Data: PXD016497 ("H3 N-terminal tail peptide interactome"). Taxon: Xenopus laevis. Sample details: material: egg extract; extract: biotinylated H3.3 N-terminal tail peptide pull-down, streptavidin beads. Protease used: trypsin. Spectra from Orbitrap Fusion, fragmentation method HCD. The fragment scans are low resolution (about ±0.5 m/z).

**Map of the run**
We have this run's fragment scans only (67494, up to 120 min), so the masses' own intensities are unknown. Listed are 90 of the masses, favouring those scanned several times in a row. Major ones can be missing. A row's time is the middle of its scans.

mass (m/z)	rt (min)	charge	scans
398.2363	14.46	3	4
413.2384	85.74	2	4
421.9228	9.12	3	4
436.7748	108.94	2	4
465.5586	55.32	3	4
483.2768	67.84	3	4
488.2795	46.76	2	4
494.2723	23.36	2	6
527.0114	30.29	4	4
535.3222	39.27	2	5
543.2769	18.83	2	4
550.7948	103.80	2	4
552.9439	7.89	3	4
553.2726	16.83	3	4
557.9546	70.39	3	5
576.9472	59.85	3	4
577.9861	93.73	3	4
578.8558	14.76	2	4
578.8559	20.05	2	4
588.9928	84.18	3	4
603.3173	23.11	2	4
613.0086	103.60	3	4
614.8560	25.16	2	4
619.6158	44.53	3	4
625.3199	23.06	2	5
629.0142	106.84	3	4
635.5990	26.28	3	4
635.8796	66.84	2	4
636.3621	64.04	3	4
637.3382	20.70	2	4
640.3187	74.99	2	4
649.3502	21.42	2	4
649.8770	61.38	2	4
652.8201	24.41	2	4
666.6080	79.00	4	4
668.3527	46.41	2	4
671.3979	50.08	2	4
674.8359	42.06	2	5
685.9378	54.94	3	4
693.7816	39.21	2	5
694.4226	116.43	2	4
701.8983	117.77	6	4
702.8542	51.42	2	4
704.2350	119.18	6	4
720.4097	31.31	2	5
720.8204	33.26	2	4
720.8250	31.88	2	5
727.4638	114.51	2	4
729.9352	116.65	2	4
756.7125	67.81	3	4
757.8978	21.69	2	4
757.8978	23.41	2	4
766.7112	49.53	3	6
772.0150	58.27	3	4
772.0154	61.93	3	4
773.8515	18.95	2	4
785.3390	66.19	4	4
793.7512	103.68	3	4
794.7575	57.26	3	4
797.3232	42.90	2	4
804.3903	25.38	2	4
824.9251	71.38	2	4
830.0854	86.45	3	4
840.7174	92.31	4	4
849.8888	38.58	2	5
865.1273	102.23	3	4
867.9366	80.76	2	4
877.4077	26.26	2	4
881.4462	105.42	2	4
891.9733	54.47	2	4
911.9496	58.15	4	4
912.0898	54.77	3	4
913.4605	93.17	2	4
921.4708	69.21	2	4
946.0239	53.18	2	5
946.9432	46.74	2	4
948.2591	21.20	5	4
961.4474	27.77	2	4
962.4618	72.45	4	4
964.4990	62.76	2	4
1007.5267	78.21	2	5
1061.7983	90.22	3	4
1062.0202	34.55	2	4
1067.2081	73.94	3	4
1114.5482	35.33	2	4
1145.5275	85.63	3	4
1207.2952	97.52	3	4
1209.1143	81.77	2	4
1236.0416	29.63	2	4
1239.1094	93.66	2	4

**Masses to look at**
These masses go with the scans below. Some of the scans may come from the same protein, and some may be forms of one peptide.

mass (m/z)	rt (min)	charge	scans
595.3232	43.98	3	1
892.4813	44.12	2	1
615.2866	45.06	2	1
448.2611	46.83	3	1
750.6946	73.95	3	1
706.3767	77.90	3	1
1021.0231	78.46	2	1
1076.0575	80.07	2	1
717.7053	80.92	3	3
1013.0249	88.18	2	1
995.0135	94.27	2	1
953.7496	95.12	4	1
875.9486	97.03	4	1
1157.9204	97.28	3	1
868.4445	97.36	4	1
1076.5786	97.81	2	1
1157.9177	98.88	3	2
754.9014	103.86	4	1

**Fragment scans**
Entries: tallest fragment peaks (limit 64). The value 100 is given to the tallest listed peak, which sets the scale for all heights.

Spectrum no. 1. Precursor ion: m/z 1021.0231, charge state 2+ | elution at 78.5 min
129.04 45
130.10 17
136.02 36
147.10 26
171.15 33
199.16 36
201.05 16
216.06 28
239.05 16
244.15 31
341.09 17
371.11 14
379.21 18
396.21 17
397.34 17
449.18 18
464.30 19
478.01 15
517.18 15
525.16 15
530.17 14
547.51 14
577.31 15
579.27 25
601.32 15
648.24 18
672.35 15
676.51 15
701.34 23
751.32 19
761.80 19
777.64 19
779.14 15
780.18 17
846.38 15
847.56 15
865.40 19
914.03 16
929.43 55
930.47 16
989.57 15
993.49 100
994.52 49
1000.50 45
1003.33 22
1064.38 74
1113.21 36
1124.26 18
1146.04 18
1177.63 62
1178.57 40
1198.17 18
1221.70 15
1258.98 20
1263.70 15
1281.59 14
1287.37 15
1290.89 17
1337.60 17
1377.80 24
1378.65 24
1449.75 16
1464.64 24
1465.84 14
Shortlist:
1. VVSQYSSLLAPMSVDAVM[Oxidation]K | 0.98
Protein: a variant or close relative of T-complex protein 1 subunit delta (cct4.L, Q6GN66)
Peak labels:
129.04	y1-H2O
136.02	imm Y
147.10	y1
171.15	a2
199.16	b2
396.21	b4-H2O
397.34	b4-NH3
464.30	y4
577.31	b5
579.27	y5
751.32	b7
846.38	b8-H2O
993.49	y9
994.52	y9 isotope
1064.38	y10
1177.63	y11
1178.57	y11 isotope
1377.80	y13
1378.65	y13 isotope
1464.64	y14

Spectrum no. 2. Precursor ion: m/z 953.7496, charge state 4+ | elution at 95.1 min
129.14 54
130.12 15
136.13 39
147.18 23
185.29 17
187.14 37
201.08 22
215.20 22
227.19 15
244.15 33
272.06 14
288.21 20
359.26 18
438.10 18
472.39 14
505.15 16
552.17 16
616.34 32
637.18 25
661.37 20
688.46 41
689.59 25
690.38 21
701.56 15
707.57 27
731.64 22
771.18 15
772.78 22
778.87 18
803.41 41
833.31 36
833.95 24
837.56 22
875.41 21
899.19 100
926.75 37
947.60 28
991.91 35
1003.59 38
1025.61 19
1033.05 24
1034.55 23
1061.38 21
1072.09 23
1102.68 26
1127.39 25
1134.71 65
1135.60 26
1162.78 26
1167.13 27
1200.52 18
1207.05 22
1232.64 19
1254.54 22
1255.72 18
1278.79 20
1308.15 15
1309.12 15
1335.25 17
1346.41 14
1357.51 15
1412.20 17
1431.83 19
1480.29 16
Shortlist:
1. TIGAKPVAHIDQFTADMLASAELAEEVSLN[Deamidated]GSGKLVK | 0.98
Protein: T-complex protein 1 subunit delta (cct4.L, Q6GN66)
Peak labels:
129.14	y1-H2O
147.18	y1
187.14	a2
215.20	b2
244.15	a3
272.06	b3
359.26	y3
552.17	y11 2+ or b11 2+
616.34	b12 2+ or y12 2+
661.37	b19 3+
688.46	y7
803.41	y8
833.31	b16 2+
837.56	y16 2+
875.41	b9
899.19	b17 2+
1003.59	y10
1025.61	b20-H2O 2+ or y29 3+
1034.55	b20 2+
1102.68	y11
1134.71	b22 2+
1167.13	y23 2+
1431.83	y14

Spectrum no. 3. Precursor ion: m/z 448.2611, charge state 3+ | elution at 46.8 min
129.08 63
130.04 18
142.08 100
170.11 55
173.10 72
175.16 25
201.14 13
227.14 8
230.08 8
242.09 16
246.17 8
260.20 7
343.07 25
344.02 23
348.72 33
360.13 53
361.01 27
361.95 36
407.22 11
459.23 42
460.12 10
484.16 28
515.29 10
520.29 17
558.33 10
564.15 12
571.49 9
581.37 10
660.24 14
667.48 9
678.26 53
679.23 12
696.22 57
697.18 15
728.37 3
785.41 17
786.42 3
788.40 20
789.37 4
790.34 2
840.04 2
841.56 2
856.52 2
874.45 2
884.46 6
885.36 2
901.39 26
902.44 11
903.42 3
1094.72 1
Shortlist:
1. SILKIDDVVNAR | 0.99
Protein: T-complex protein 1 subunit delta (cct4.L, Q6GN66)
Peak labels:
173.10	a2
175.16	y1
201.14	b2
230.08	y4 2+
246.17	y2
343.07	y3-NH3
360.13	y3
459.23	y4
460.12	y4 isotope
515.29	y9 2+
558.33	y5
785.41	b7
786.42	b7 isotope
788.40	y7
789.37	y7 isotope
856.52	a8
884.46	b8
885.36	b8 isotope
901.39	y8
902.44	y8 isotope

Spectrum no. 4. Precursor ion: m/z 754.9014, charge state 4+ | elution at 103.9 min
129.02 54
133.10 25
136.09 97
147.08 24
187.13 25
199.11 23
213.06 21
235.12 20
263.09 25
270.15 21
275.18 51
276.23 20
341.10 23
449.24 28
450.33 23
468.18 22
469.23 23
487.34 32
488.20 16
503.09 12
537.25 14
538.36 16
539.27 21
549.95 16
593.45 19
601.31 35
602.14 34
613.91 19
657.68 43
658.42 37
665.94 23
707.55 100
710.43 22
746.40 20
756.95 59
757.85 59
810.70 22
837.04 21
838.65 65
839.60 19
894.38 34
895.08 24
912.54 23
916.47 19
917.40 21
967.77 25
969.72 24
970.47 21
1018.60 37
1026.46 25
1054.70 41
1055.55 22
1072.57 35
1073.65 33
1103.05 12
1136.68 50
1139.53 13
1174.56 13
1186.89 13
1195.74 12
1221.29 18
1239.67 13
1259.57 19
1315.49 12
Shortlist:
1. YDPSIGIYGLDFYVVLGRPGFSIPDKK | 0.99
Protein: a variant or close relative of Large ribosomal subunit protein uL5 (rpl11.S, A0AA97PZC8)
Peak labels:
129.02	y1-H2O
136.09	imm Y
147.08	y1
275.18	y2
469.23	y4-H2O
487.34	y4
601.31	y11 2+
707.55	y13 2+
746.40	b7
756.95	y14 2+
757.85	y20 3+
838.65	y15 2+
969.72	y17 2+
970.47	y9-H2O
1026.46	y18 2+
1054.70	y19 2+
1221.29	y22 2+

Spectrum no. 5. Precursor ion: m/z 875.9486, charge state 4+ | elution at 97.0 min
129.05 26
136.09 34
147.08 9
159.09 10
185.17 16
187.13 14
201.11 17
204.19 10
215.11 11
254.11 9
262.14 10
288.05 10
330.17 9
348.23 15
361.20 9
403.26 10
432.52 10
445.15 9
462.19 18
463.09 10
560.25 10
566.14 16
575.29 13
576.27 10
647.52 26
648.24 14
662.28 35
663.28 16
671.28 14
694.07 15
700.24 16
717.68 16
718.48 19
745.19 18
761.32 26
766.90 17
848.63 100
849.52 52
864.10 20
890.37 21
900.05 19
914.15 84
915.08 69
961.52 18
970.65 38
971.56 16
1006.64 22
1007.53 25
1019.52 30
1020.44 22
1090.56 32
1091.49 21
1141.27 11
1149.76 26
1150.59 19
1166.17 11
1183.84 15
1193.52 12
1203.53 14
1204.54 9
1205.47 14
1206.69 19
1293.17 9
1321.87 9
Shortlist:
1. TIGTKPVAHIDQFTADMLASAELAEEVSLNGSGK | 0.99
Protein: a variant or close relative of T-complex protein 1 subunit delta (cct4.L, Q6GN66)
Peak labels:
129.05	y1-H2O
147.08	y1
204.19	y2
215.11	b2
254.11	b3-H2O
330.17	y4-H2O
348.23	y4
445.15	y5-NH3
462.19	y5
575.29	y6
662.28	y7
663.28	y7 isotope
671.28	b19 3+
700.24	b20 3+
761.32	y8
848.63	b16 2+
890.37	y9
914.15	b17 2+
970.65	b18 2+
1019.52	y10
1020.44	y10 isotope
1090.56	y11
1091.49	y11 isotope
1149.76	b22 2+
1203.53	y12
1204.54	y12 isotope

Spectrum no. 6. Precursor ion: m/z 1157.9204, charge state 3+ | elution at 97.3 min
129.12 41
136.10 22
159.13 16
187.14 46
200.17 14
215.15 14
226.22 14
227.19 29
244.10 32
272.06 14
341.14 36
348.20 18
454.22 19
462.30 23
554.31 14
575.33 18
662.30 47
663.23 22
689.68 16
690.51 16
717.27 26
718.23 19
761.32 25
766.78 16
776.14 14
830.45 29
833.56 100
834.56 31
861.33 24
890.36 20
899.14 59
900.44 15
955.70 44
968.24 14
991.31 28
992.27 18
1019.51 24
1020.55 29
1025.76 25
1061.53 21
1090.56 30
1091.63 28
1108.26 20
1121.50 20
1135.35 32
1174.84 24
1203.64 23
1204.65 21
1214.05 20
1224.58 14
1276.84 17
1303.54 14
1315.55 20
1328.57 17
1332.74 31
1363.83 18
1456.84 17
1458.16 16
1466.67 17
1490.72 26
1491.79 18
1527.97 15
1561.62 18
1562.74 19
Shortlist:
1. TIGAKPVAHIDQFTADMLASAELAEEVSLNGSGK with an M+1 precursor | 0.98
Protein: T-complex protein 1 subunit delta (cct4.L, Q6GN66)
Peak labels:
129.12	y1-H2O
187.14	a2
215.15	b2
244.10	a3
272.06	b3
348.20	y4
454.22	b5-NH3
462.30	y5
575.33	y6
662.30	y7
663.23	y7 isotope
761.32	y8
776.14	b15 2+
833.56	b16 2+
861.33	b25 3+
899.14	b17 2+
955.70	b18 2+
991.31	b19 2+
1019.51	y10
1025.76	b20-H2O 2+
1090.56	y11
1203.64	y12
1204.65	y12 isotope
1332.74	y13
1490.72	y15
1491.79	y15 isotope

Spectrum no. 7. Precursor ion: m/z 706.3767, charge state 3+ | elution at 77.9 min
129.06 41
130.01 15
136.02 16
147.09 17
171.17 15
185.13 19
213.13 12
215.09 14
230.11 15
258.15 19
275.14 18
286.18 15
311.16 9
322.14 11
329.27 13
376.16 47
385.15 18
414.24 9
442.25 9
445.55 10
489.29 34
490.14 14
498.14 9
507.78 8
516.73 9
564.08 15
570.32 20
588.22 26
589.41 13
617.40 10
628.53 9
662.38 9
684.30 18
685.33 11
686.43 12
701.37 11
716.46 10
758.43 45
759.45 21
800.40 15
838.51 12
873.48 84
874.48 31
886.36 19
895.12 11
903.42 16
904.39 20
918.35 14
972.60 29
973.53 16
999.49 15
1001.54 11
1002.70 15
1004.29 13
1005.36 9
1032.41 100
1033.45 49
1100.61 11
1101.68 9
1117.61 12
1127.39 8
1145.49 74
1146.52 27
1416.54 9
Shortlist:
1. KLGGTIDDCELVDGLVLTQK | 0.99
Protein: a variant or close relative of T-complex protein 1 subunit delta (cct4.L, Q6GN66)
Peak labels:
129.06	y1-H2O
147.09	y1
258.15	y2-NH3
275.14	y2
376.16	y3
489.29	y4
490.14	y4 isotope
507.78	b10-H2O 2+
516.73	b10 2+
570.32	b6
588.22	y5
589.41	y5 isotope
701.37	y6
758.43	y7
759.45	y7 isotope
800.40	b8
873.48	y8
874.48	y8 isotope
886.36	b9-NH3
903.42	b9
972.60	y9
973.53	y9 isotope
1032.41	b10
1033.45	b10 isotope
1145.49	b11
1146.52	b11 isotope
1416.54	b14

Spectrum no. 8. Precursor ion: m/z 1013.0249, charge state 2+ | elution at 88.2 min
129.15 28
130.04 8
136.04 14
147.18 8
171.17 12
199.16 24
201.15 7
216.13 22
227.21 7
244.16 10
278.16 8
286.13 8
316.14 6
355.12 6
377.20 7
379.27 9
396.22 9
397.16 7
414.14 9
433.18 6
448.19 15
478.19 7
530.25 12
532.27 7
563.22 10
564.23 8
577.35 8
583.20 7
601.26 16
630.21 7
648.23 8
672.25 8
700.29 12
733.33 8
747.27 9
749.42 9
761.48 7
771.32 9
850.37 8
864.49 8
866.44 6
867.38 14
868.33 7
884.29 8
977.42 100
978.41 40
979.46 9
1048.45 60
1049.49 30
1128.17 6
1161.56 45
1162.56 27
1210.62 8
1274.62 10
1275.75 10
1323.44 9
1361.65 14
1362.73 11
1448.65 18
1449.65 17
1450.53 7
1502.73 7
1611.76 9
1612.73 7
Against scan 1, this peptide measures about 16.00 Da lighter. Recurring here: scan 1's b2, b5 and y1. Shifted by that mass: scan 1's y4 to 448.19, y5 to 563.22, y9 to 977.42, y10 to 1048.45, y11 to 1161.56.
Shortlist:
1. VVSQYSSLLAPMSVDAVMK | 0.99
Protein: a variant or close relative of T-complex protein 1 subunit delta (cct4.L, Q6GN66)
Peak labels:
136.04	imm Y
147.18	y1
171.17	a2
199.16	b2
278.16	y2
286.13	b3
377.20	y3
396.22	b4-H2O
414.14	b4
448.19	y4
563.22	y5
577.35	b5
672.25	y13-H2O 2+
733.33	b7-H2O
749.42	y7
864.49	b8
977.42	y9
978.41	y9 isotope
1048.45	y10
1049.49	y10 isotope
1161.56	y11
1162.56	y11 isotope
1274.62	y12
1275.75	y12 isotope
1361.65	y13
1362.73	y13 isotope
1448.65	y14
1449.65	y14 isotope
1611.76	y15
1612.73	y15 isotope

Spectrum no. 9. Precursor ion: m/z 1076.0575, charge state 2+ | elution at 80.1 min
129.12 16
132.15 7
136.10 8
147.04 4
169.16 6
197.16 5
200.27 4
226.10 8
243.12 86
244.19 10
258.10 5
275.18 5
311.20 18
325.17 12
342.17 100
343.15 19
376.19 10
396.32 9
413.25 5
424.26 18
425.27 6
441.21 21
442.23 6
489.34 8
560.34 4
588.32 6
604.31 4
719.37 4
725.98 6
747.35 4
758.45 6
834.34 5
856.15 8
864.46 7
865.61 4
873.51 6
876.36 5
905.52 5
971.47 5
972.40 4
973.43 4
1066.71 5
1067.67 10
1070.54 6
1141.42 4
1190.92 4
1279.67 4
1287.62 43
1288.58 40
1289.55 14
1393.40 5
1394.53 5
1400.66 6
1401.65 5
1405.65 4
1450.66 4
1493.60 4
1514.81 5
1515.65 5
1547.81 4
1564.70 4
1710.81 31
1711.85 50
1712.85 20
Shortlist:
1. KFGGTIDDCELVDGLVLTQK | 0.90
2. NQVVPVNIPDAQEGMLEVAK | 0.05
More than one peptide fits the precursor and some of the fragments.
Protein: T-complex protein 1 subunit delta (cct4.L, Q6GN66)
Peak labels (top candidate):
129.12	y1-H2O
147.04	y1
275.18	y2
376.19	y3
489.34	y4
588.32	y5
604.31	b6
719.37	b7
758.45	y7
834.34	b8
873.51	y8
1450.66	b14
1547.81	y14

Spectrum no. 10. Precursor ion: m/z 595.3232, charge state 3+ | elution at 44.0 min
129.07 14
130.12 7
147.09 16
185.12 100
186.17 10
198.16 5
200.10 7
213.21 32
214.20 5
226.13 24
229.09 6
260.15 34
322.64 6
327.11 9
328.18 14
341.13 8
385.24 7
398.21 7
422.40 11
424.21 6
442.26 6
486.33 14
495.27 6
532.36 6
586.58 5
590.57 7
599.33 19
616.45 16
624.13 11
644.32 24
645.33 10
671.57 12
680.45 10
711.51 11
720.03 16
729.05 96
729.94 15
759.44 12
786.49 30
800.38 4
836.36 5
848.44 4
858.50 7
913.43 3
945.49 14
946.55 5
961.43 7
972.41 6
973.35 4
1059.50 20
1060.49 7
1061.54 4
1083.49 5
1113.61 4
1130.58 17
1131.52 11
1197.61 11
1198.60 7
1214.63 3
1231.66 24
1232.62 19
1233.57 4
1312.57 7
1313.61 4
Shortlist:
1. VIDPQTANSVDLRDIK | 0.99
Protein: T-complex protein 1 subunit delta (cct4.L, Q6GN66)
Peak labels:
129.07	y1-H2O
147.09	y1
185.12	a2
213.21	b2
260.15	y2
322.64	y5 2+
328.18	b3
486.33	y13 3+
616.45	y11 2+
644.32	y5
645.33	y5 isotope
671.57	y12-H2O 2+
680.45	y12 2+
720.03	y13-H2O 2+
729.05	y13 2+
759.44	y6
786.49	y14 2+
858.50	y7
945.49	y8
946.55	y8 isotope
1059.50	y9
1060.49	y9 isotope
1113.61	y10-NH3
1130.58	y10
1131.52	y10 isotope
1214.63	y11-NH3
1231.66	y11
1232.62	y11 isotope

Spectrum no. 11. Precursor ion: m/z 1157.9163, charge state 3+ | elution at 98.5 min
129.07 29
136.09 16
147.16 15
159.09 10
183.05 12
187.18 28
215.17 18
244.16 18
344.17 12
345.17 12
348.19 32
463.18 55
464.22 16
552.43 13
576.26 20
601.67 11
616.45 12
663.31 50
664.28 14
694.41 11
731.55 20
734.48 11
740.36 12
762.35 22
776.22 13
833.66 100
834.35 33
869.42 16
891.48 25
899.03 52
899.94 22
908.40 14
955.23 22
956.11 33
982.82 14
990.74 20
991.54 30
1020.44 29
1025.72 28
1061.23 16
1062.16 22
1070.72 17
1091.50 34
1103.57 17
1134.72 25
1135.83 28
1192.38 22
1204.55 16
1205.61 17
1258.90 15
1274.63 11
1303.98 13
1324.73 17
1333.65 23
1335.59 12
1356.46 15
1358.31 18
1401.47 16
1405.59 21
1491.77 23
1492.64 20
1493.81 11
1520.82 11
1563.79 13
Relative to scan 2, this peptide measures about 340.24 Da lighter. Shared peaks include scan 2's b2, b16 2+, b17 2+, b22 2+ and y1. Moved by the same mass: scan 2's y7 to 348.19 (y4 here), y8 to 463.18 (y5 here), y10 to 663.31 (y7 here), y11 to 762.35 (y8 here), y14 to 1091.50 (y11 here).
Shortlist:
1. TIGAKPVAHIDQFTADMLASAELAEEVSLN[Deamidated]GSGK | 0.98
Protein: T-complex protein 1 subunit delta (cct4.L, Q6GN66)
Peak labels:
129.07	y1-H2O
147.16	y1
187.18	a2 or y2-NH3
215.17	b2
244.16	a3
348.19	y4
463.18	y5
464.22	y5 isotope
552.43	b11 2+
576.26	y6
616.45	b12 2+
663.31	y7
664.28	y7 isotope
740.36	b14 2+
762.35	y8
833.66	b16 2+
891.48	y9
899.03	b17 2+
1020.44	y10
1025.72	b20-H2O 2+
1061.23	b21-H2O 2+ or b31 3+
1091.50	y11
1103.57	b11
1134.72	b22 2+
1204.55	y12
1333.65	y13
1405.59	b27 2+
1491.77	y15
1492.64	y15 isotope

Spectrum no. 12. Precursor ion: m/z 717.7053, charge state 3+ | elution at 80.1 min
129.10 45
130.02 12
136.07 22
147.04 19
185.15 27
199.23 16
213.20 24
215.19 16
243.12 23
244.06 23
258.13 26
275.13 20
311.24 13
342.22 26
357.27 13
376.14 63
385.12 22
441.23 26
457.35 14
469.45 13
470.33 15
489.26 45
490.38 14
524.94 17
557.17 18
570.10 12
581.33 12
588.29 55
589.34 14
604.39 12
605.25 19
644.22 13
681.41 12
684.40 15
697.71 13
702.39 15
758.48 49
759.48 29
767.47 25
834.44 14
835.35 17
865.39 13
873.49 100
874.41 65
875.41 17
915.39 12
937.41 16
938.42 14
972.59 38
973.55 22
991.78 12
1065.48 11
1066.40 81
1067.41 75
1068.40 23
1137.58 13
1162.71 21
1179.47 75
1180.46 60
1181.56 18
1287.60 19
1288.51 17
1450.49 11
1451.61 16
The same neutral mass as scan 9, at another charge and at about the same time. Shared peaks include scan 9's b14, y1, y2, y3, y4, y5, y7 and y8.
Shortlist:
1. KFGGTIDDCELVDGLVLTQK | 0.99
Protein: T-complex protein 1 subunit delta (cct4.L, Q6GN66)
Peak labels:
129.10	y1-H2O
147.04	y1
258.13	b2-H2O or y2-NH3
275.13	y2
376.14	y3
469.45	b9 2+
489.26	y4
490.38	y4 isotope
581.33	b11-H2O 2+
588.29	y5
589.34	y5 isotope
604.39	b6
684.40	y6-NH3
697.71	b13 2+
702.39	b7-NH3
758.48	y7
759.48	y7 isotope
834.44	b8
873.49	y8
874.41	y8 isotope
937.41	b9
972.59	y9
973.55	y9 isotope
1066.40	b10
1179.47	b11
1180.46	b11 isotope
1450.49	b14

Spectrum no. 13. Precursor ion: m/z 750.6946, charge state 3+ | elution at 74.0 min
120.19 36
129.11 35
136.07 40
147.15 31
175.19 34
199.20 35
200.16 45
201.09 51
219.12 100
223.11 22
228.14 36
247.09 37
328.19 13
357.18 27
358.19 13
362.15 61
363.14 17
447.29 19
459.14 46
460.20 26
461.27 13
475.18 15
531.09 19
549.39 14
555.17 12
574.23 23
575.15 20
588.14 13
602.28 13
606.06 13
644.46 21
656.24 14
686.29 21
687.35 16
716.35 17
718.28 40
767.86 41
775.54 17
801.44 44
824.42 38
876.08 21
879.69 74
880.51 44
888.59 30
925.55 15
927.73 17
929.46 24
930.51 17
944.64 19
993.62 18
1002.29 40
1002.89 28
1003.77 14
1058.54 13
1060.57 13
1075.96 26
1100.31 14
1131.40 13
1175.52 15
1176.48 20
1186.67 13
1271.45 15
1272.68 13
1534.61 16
Shortlist:
1. VFDIQLDDEDMKNIDGINR | 0.99
Protein: Rho crystallin (akr1c1.L, Q68FI2)
Peak labels:
120.19	imm F
175.19	y1
219.12	a2
247.09	b2
362.15	b3
363.14	b3 isotope
447.29	a4
459.14	y4
475.18	b4
531.09	y9 2+
574.23	y5
588.14	y10 2+
716.35	b6
767.86	y13 2+
801.44	y7
824.42	y14 2+
888.59	y15 2+
929.46	y8
930.51	y8 isotope
993.62	y17-H2O 2+
1002.29	y17 2+
1060.57	y9
1075.96	y18 2+
1175.52	y10
1534.61	y13

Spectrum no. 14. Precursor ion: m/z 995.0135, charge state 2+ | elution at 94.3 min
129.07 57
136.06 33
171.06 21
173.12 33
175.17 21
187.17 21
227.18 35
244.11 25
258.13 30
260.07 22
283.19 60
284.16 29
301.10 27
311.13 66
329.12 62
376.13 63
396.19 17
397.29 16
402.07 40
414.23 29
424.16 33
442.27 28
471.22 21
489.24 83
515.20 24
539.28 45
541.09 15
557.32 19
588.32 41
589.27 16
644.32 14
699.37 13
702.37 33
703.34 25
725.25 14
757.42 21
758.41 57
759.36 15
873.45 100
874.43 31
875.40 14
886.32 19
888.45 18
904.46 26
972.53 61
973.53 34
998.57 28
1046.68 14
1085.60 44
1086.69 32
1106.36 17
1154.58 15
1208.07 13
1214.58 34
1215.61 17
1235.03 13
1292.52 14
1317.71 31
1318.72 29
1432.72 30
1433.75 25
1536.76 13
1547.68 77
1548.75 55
Against scan 7, this peptide measures about 128.10 Da lighter. Recurring here: that scan's y3, y4, y5, y7, y8 and y9. Shifted by that mass: scan 7's b6 to 442.27 (b5 here), b10 to 904.46 (b9 here).
Shortlist:
1. LGGTIDDCELVDGLVLTQK | 0.99
Protein: a variant or close relative of T-complex protein 1 subunit delta (cct4.L, Q6GN66)
Peak labels:
129.07	y1-H2O
171.06	b2
258.13	y2-NH3
301.10	a4
311.13	b4-H2O
329.12	b4
376.13	y3
414.23	a5
424.16	b5-H2O
442.27	b5
471.22	y4-H2O
489.24	y4
539.28	b6-H2O
557.32	b6
588.32	y5
589.27	y5 isotope
644.32	a7
758.41	y7
759.36	y7 isotope
873.45	y8
874.43	y8 isotope
886.32	b9-H2O
904.46	b9
972.53	y9
973.53	y9 isotope
1085.60	y10
1086.69	y10 isotope
1214.58	y11
1215.61	y11 isotope
1317.71	y12
1318.72	y12 isotope
1432.72	y13
1433.75	y13 isotope
1547.68	y14
1548.75	y14 isotope

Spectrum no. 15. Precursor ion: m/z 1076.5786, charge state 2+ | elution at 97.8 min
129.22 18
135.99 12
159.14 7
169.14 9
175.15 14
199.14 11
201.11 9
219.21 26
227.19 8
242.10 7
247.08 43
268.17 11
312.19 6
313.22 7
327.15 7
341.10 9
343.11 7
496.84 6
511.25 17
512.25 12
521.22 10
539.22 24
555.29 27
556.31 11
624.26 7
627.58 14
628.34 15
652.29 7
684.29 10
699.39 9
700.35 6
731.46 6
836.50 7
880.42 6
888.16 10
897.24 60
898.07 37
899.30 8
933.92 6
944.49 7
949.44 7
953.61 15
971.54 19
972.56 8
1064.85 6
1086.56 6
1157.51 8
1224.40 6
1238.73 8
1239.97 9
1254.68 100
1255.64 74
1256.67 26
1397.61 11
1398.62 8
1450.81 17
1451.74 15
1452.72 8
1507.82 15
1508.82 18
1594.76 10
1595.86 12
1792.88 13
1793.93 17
Shortlist:
1. FVLPTSGPVPWGTEEPGLIR | 0.99
Protein: Protein OSCP1 (XELAEV_18012530mg, A0A974HY74)
Peak labels:
159.14	imm W
175.15	y1
219.21	a2
247.08	b2
555.29	y5
556.31	y5 isotope
684.29	y6 or b7-H2O
880.42	b9-H2O
888.16	y17-H2O 2+
897.24	y17 2+
944.49	y18-H2O 2+
953.61	y18 2+ or y9-H2O
971.54	y9
972.56	y9 isotope
1157.51	y10
1238.73	b12
1254.68	y11
1255.64	y11 isotope
1450.81	y13
1451.74	y13 isotope
1507.82	y14
1594.76	y15
1595.86	y15 isotope
1792.88	y17
1793.93	y17 isotope

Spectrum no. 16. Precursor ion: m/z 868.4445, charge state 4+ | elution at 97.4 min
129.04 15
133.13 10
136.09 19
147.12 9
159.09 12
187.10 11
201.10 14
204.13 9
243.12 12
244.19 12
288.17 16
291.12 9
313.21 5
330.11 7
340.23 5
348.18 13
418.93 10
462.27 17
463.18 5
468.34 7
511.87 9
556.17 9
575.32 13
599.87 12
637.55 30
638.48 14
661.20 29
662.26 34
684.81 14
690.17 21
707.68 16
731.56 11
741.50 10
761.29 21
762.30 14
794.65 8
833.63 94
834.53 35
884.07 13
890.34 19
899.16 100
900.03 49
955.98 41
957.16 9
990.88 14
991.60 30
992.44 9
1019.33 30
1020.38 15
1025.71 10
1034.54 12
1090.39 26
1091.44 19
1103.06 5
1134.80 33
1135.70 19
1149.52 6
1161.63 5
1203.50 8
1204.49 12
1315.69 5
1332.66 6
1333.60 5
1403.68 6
Relative to scan 11, this peptide measures about 0.98 Da lighter. The peaks in common include scan 11's b16 2+, b17 2+, b22 2+, y1 and y4.
Shortlist:
1. TIGAKPVAHIDQFTADMLASAELAEEVSLNGSGK | 0.99
Protein: T-complex protein 1 subunit delta (cct4.L, Q6GN66)
Peak labels:
129.04	y1-H2O
147.12	y1
187.10	a2 or y2-NH3
204.13	y2
288.17	y6 2+
291.12	y3
330.11	y4-H2O
348.18	y4
462.27	y5
463.18	y5 isotope
575.32	y6
599.87	b17 3+
637.55	b18 3+
661.20	b19 3+
662.26	y7
690.17	b20 3+ or b13 2+
761.29	y8
794.65	b23 3+
833.63	b16 2+
890.34	y9
899.16	b17 2+
955.98	b18 2+
990.88	b19 2+
1019.33	y10
1020.38	y10 isotope
1034.54	b20 2+
1090.39	y11
1091.44	y11 isotope
1134.80	b22 2+
1203.50	y12
1332.66	y13
1333.60	y13 isotope
1403.68	y14

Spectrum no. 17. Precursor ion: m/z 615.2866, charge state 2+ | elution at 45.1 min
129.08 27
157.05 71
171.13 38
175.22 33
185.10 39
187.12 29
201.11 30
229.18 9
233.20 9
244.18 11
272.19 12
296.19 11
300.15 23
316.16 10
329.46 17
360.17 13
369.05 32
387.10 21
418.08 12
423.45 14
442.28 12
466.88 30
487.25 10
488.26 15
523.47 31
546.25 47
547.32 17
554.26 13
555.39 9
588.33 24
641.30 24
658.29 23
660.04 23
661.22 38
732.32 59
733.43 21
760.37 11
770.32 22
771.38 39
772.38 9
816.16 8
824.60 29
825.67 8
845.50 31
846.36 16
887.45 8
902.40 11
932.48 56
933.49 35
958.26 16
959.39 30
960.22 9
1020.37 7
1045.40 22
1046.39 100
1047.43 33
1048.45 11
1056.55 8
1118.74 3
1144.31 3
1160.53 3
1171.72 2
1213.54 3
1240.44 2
Shortlist:
1. ALSGMESYCIR | 0.90
Protein: T-complex protein 1 subunit delta (cct4.L, Q6GN66)
Peak labels:
157.05	a2 or y1-H2O
175.22	y1
185.10	b2
244.18	a3
272.19	b3
442.28	b5-H2O or y7-H2O 2+
523.47	y9 2+
554.26	y4
641.30	y5
658.29	b7-H2O
770.32	y6
958.26	y8
1045.40	y9

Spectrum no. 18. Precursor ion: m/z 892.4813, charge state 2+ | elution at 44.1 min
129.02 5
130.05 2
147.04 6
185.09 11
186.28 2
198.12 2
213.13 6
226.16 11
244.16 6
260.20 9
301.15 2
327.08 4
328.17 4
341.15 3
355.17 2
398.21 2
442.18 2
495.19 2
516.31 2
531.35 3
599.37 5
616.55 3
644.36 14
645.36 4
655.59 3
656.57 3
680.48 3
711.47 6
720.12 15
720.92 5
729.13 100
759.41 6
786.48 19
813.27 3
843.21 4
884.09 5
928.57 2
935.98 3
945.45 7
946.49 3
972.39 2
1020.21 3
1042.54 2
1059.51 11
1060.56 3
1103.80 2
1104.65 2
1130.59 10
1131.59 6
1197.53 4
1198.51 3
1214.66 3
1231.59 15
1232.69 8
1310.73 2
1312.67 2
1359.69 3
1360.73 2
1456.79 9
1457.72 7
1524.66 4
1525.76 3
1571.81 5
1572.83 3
The same neutral mass as scan 10, at another charge and at about the same time. Recurring here: scan 10's y8, y9, y10, y11, y11 2+, y12 2+, y13 2+ and y14 2+.
Shortlist:
1. VIDPQTANSVDLRDIK | 0.99
Protein: T-complex protein 1 subunit delta (cct4.L, Q6GN66)
Peak labels:
129.02	y1-H2O
147.04	y1
185.09	a2
213.13	b2
260.20	y2
328.17	b3
531.35	y4
616.55	y11 2+
644.36	y5
645.36	y5 isotope
680.48	y12 2+
720.12	y13-H2O 2+
729.13	y13 2+
759.41	y6
786.48	y14 2+
945.45	y8
946.49	y8 isotope
1042.54	y9-NH3
1059.51	y9
1060.56	y9 isotope
1130.59	y10
1131.59	y10 isotope
1214.66	y11-NH3
1231.59	y11
1232.69	y11 isotope
1359.69	y12
1360.73	y12 isotope
1456.79	y13
1457.72	y13 isotope
1524.66	b14
1525.76	b14 isotope
1571.81	y14
1572.83	y14 isotope

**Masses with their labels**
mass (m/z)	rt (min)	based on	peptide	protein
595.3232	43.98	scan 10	VIDPQTANSVDLRDIK	cct4.L
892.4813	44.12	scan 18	VIDPQTANSVDLRDIK	cct4.L
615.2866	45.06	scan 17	ALSGMESYCIR	cct4.L
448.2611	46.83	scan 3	SILKIDDVVNAR	cct4.L
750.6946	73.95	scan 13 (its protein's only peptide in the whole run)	VFDIQLDDEDMKNIDGINR	akr1c1.L (rests on one peptide)
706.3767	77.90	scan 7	KLGGTIDDCELVDGLVLTQK	a variant or close relative of cct4.L
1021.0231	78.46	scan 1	VVSQYSSLLAPMSVDAVM[Oxidation]K	a variant or close relative of cct4.L
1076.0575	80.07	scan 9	KFGGTIDDCELVDGLVLTQK	cct4.L
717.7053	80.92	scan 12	KFGGTIDDCELVDGLVLTQK	cct4.L
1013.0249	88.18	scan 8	VVSQYSSLLAPMSVDAVMK	a variant or close relative of cct4.L
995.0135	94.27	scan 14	LGGTIDDCELVDGLVLTQK	a variant or close relative of cct4.L
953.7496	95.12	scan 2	TIGAKPVAHIDQFTADMLASAELAEEVSLN[Deamidated]GSGKLVK	cct4.L
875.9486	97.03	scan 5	TIGTKPVAHIDQFTADMLASAELAEEVSLNGSGK	a variant or close relative of cct4.L
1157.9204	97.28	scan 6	TIGAKPVAHIDQFTADMLASAELAEEVSLNGSGK with an M+1 precursor	cct4.L
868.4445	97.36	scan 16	TIGAKPVAHIDQFTADMLASAELAEEVSLNGSGK	cct4.L
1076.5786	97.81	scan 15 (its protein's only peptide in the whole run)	FVLPTSGPVPWGTEEPGLIR	Protein OSCP1 (A0A974HY74) (rests on one peptide)
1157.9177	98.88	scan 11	TIGAKPVAHIDQFTADMLASAELAEEVSLN[Deamidated]GSGK	cct4.L
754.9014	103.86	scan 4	YDPSIGIYGLDFYVVLGRPGFSIPDKK	a variant or close relative of rpl11.S

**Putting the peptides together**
- Scans 1, 2, 3, 5, 6, 7, 8, 9, 10, 11, 12, 14, 16, 17 and 18: 10 peptides of T-complex protein 1 subunit delta (cct4.L, Q6GN66) or of its close relatives.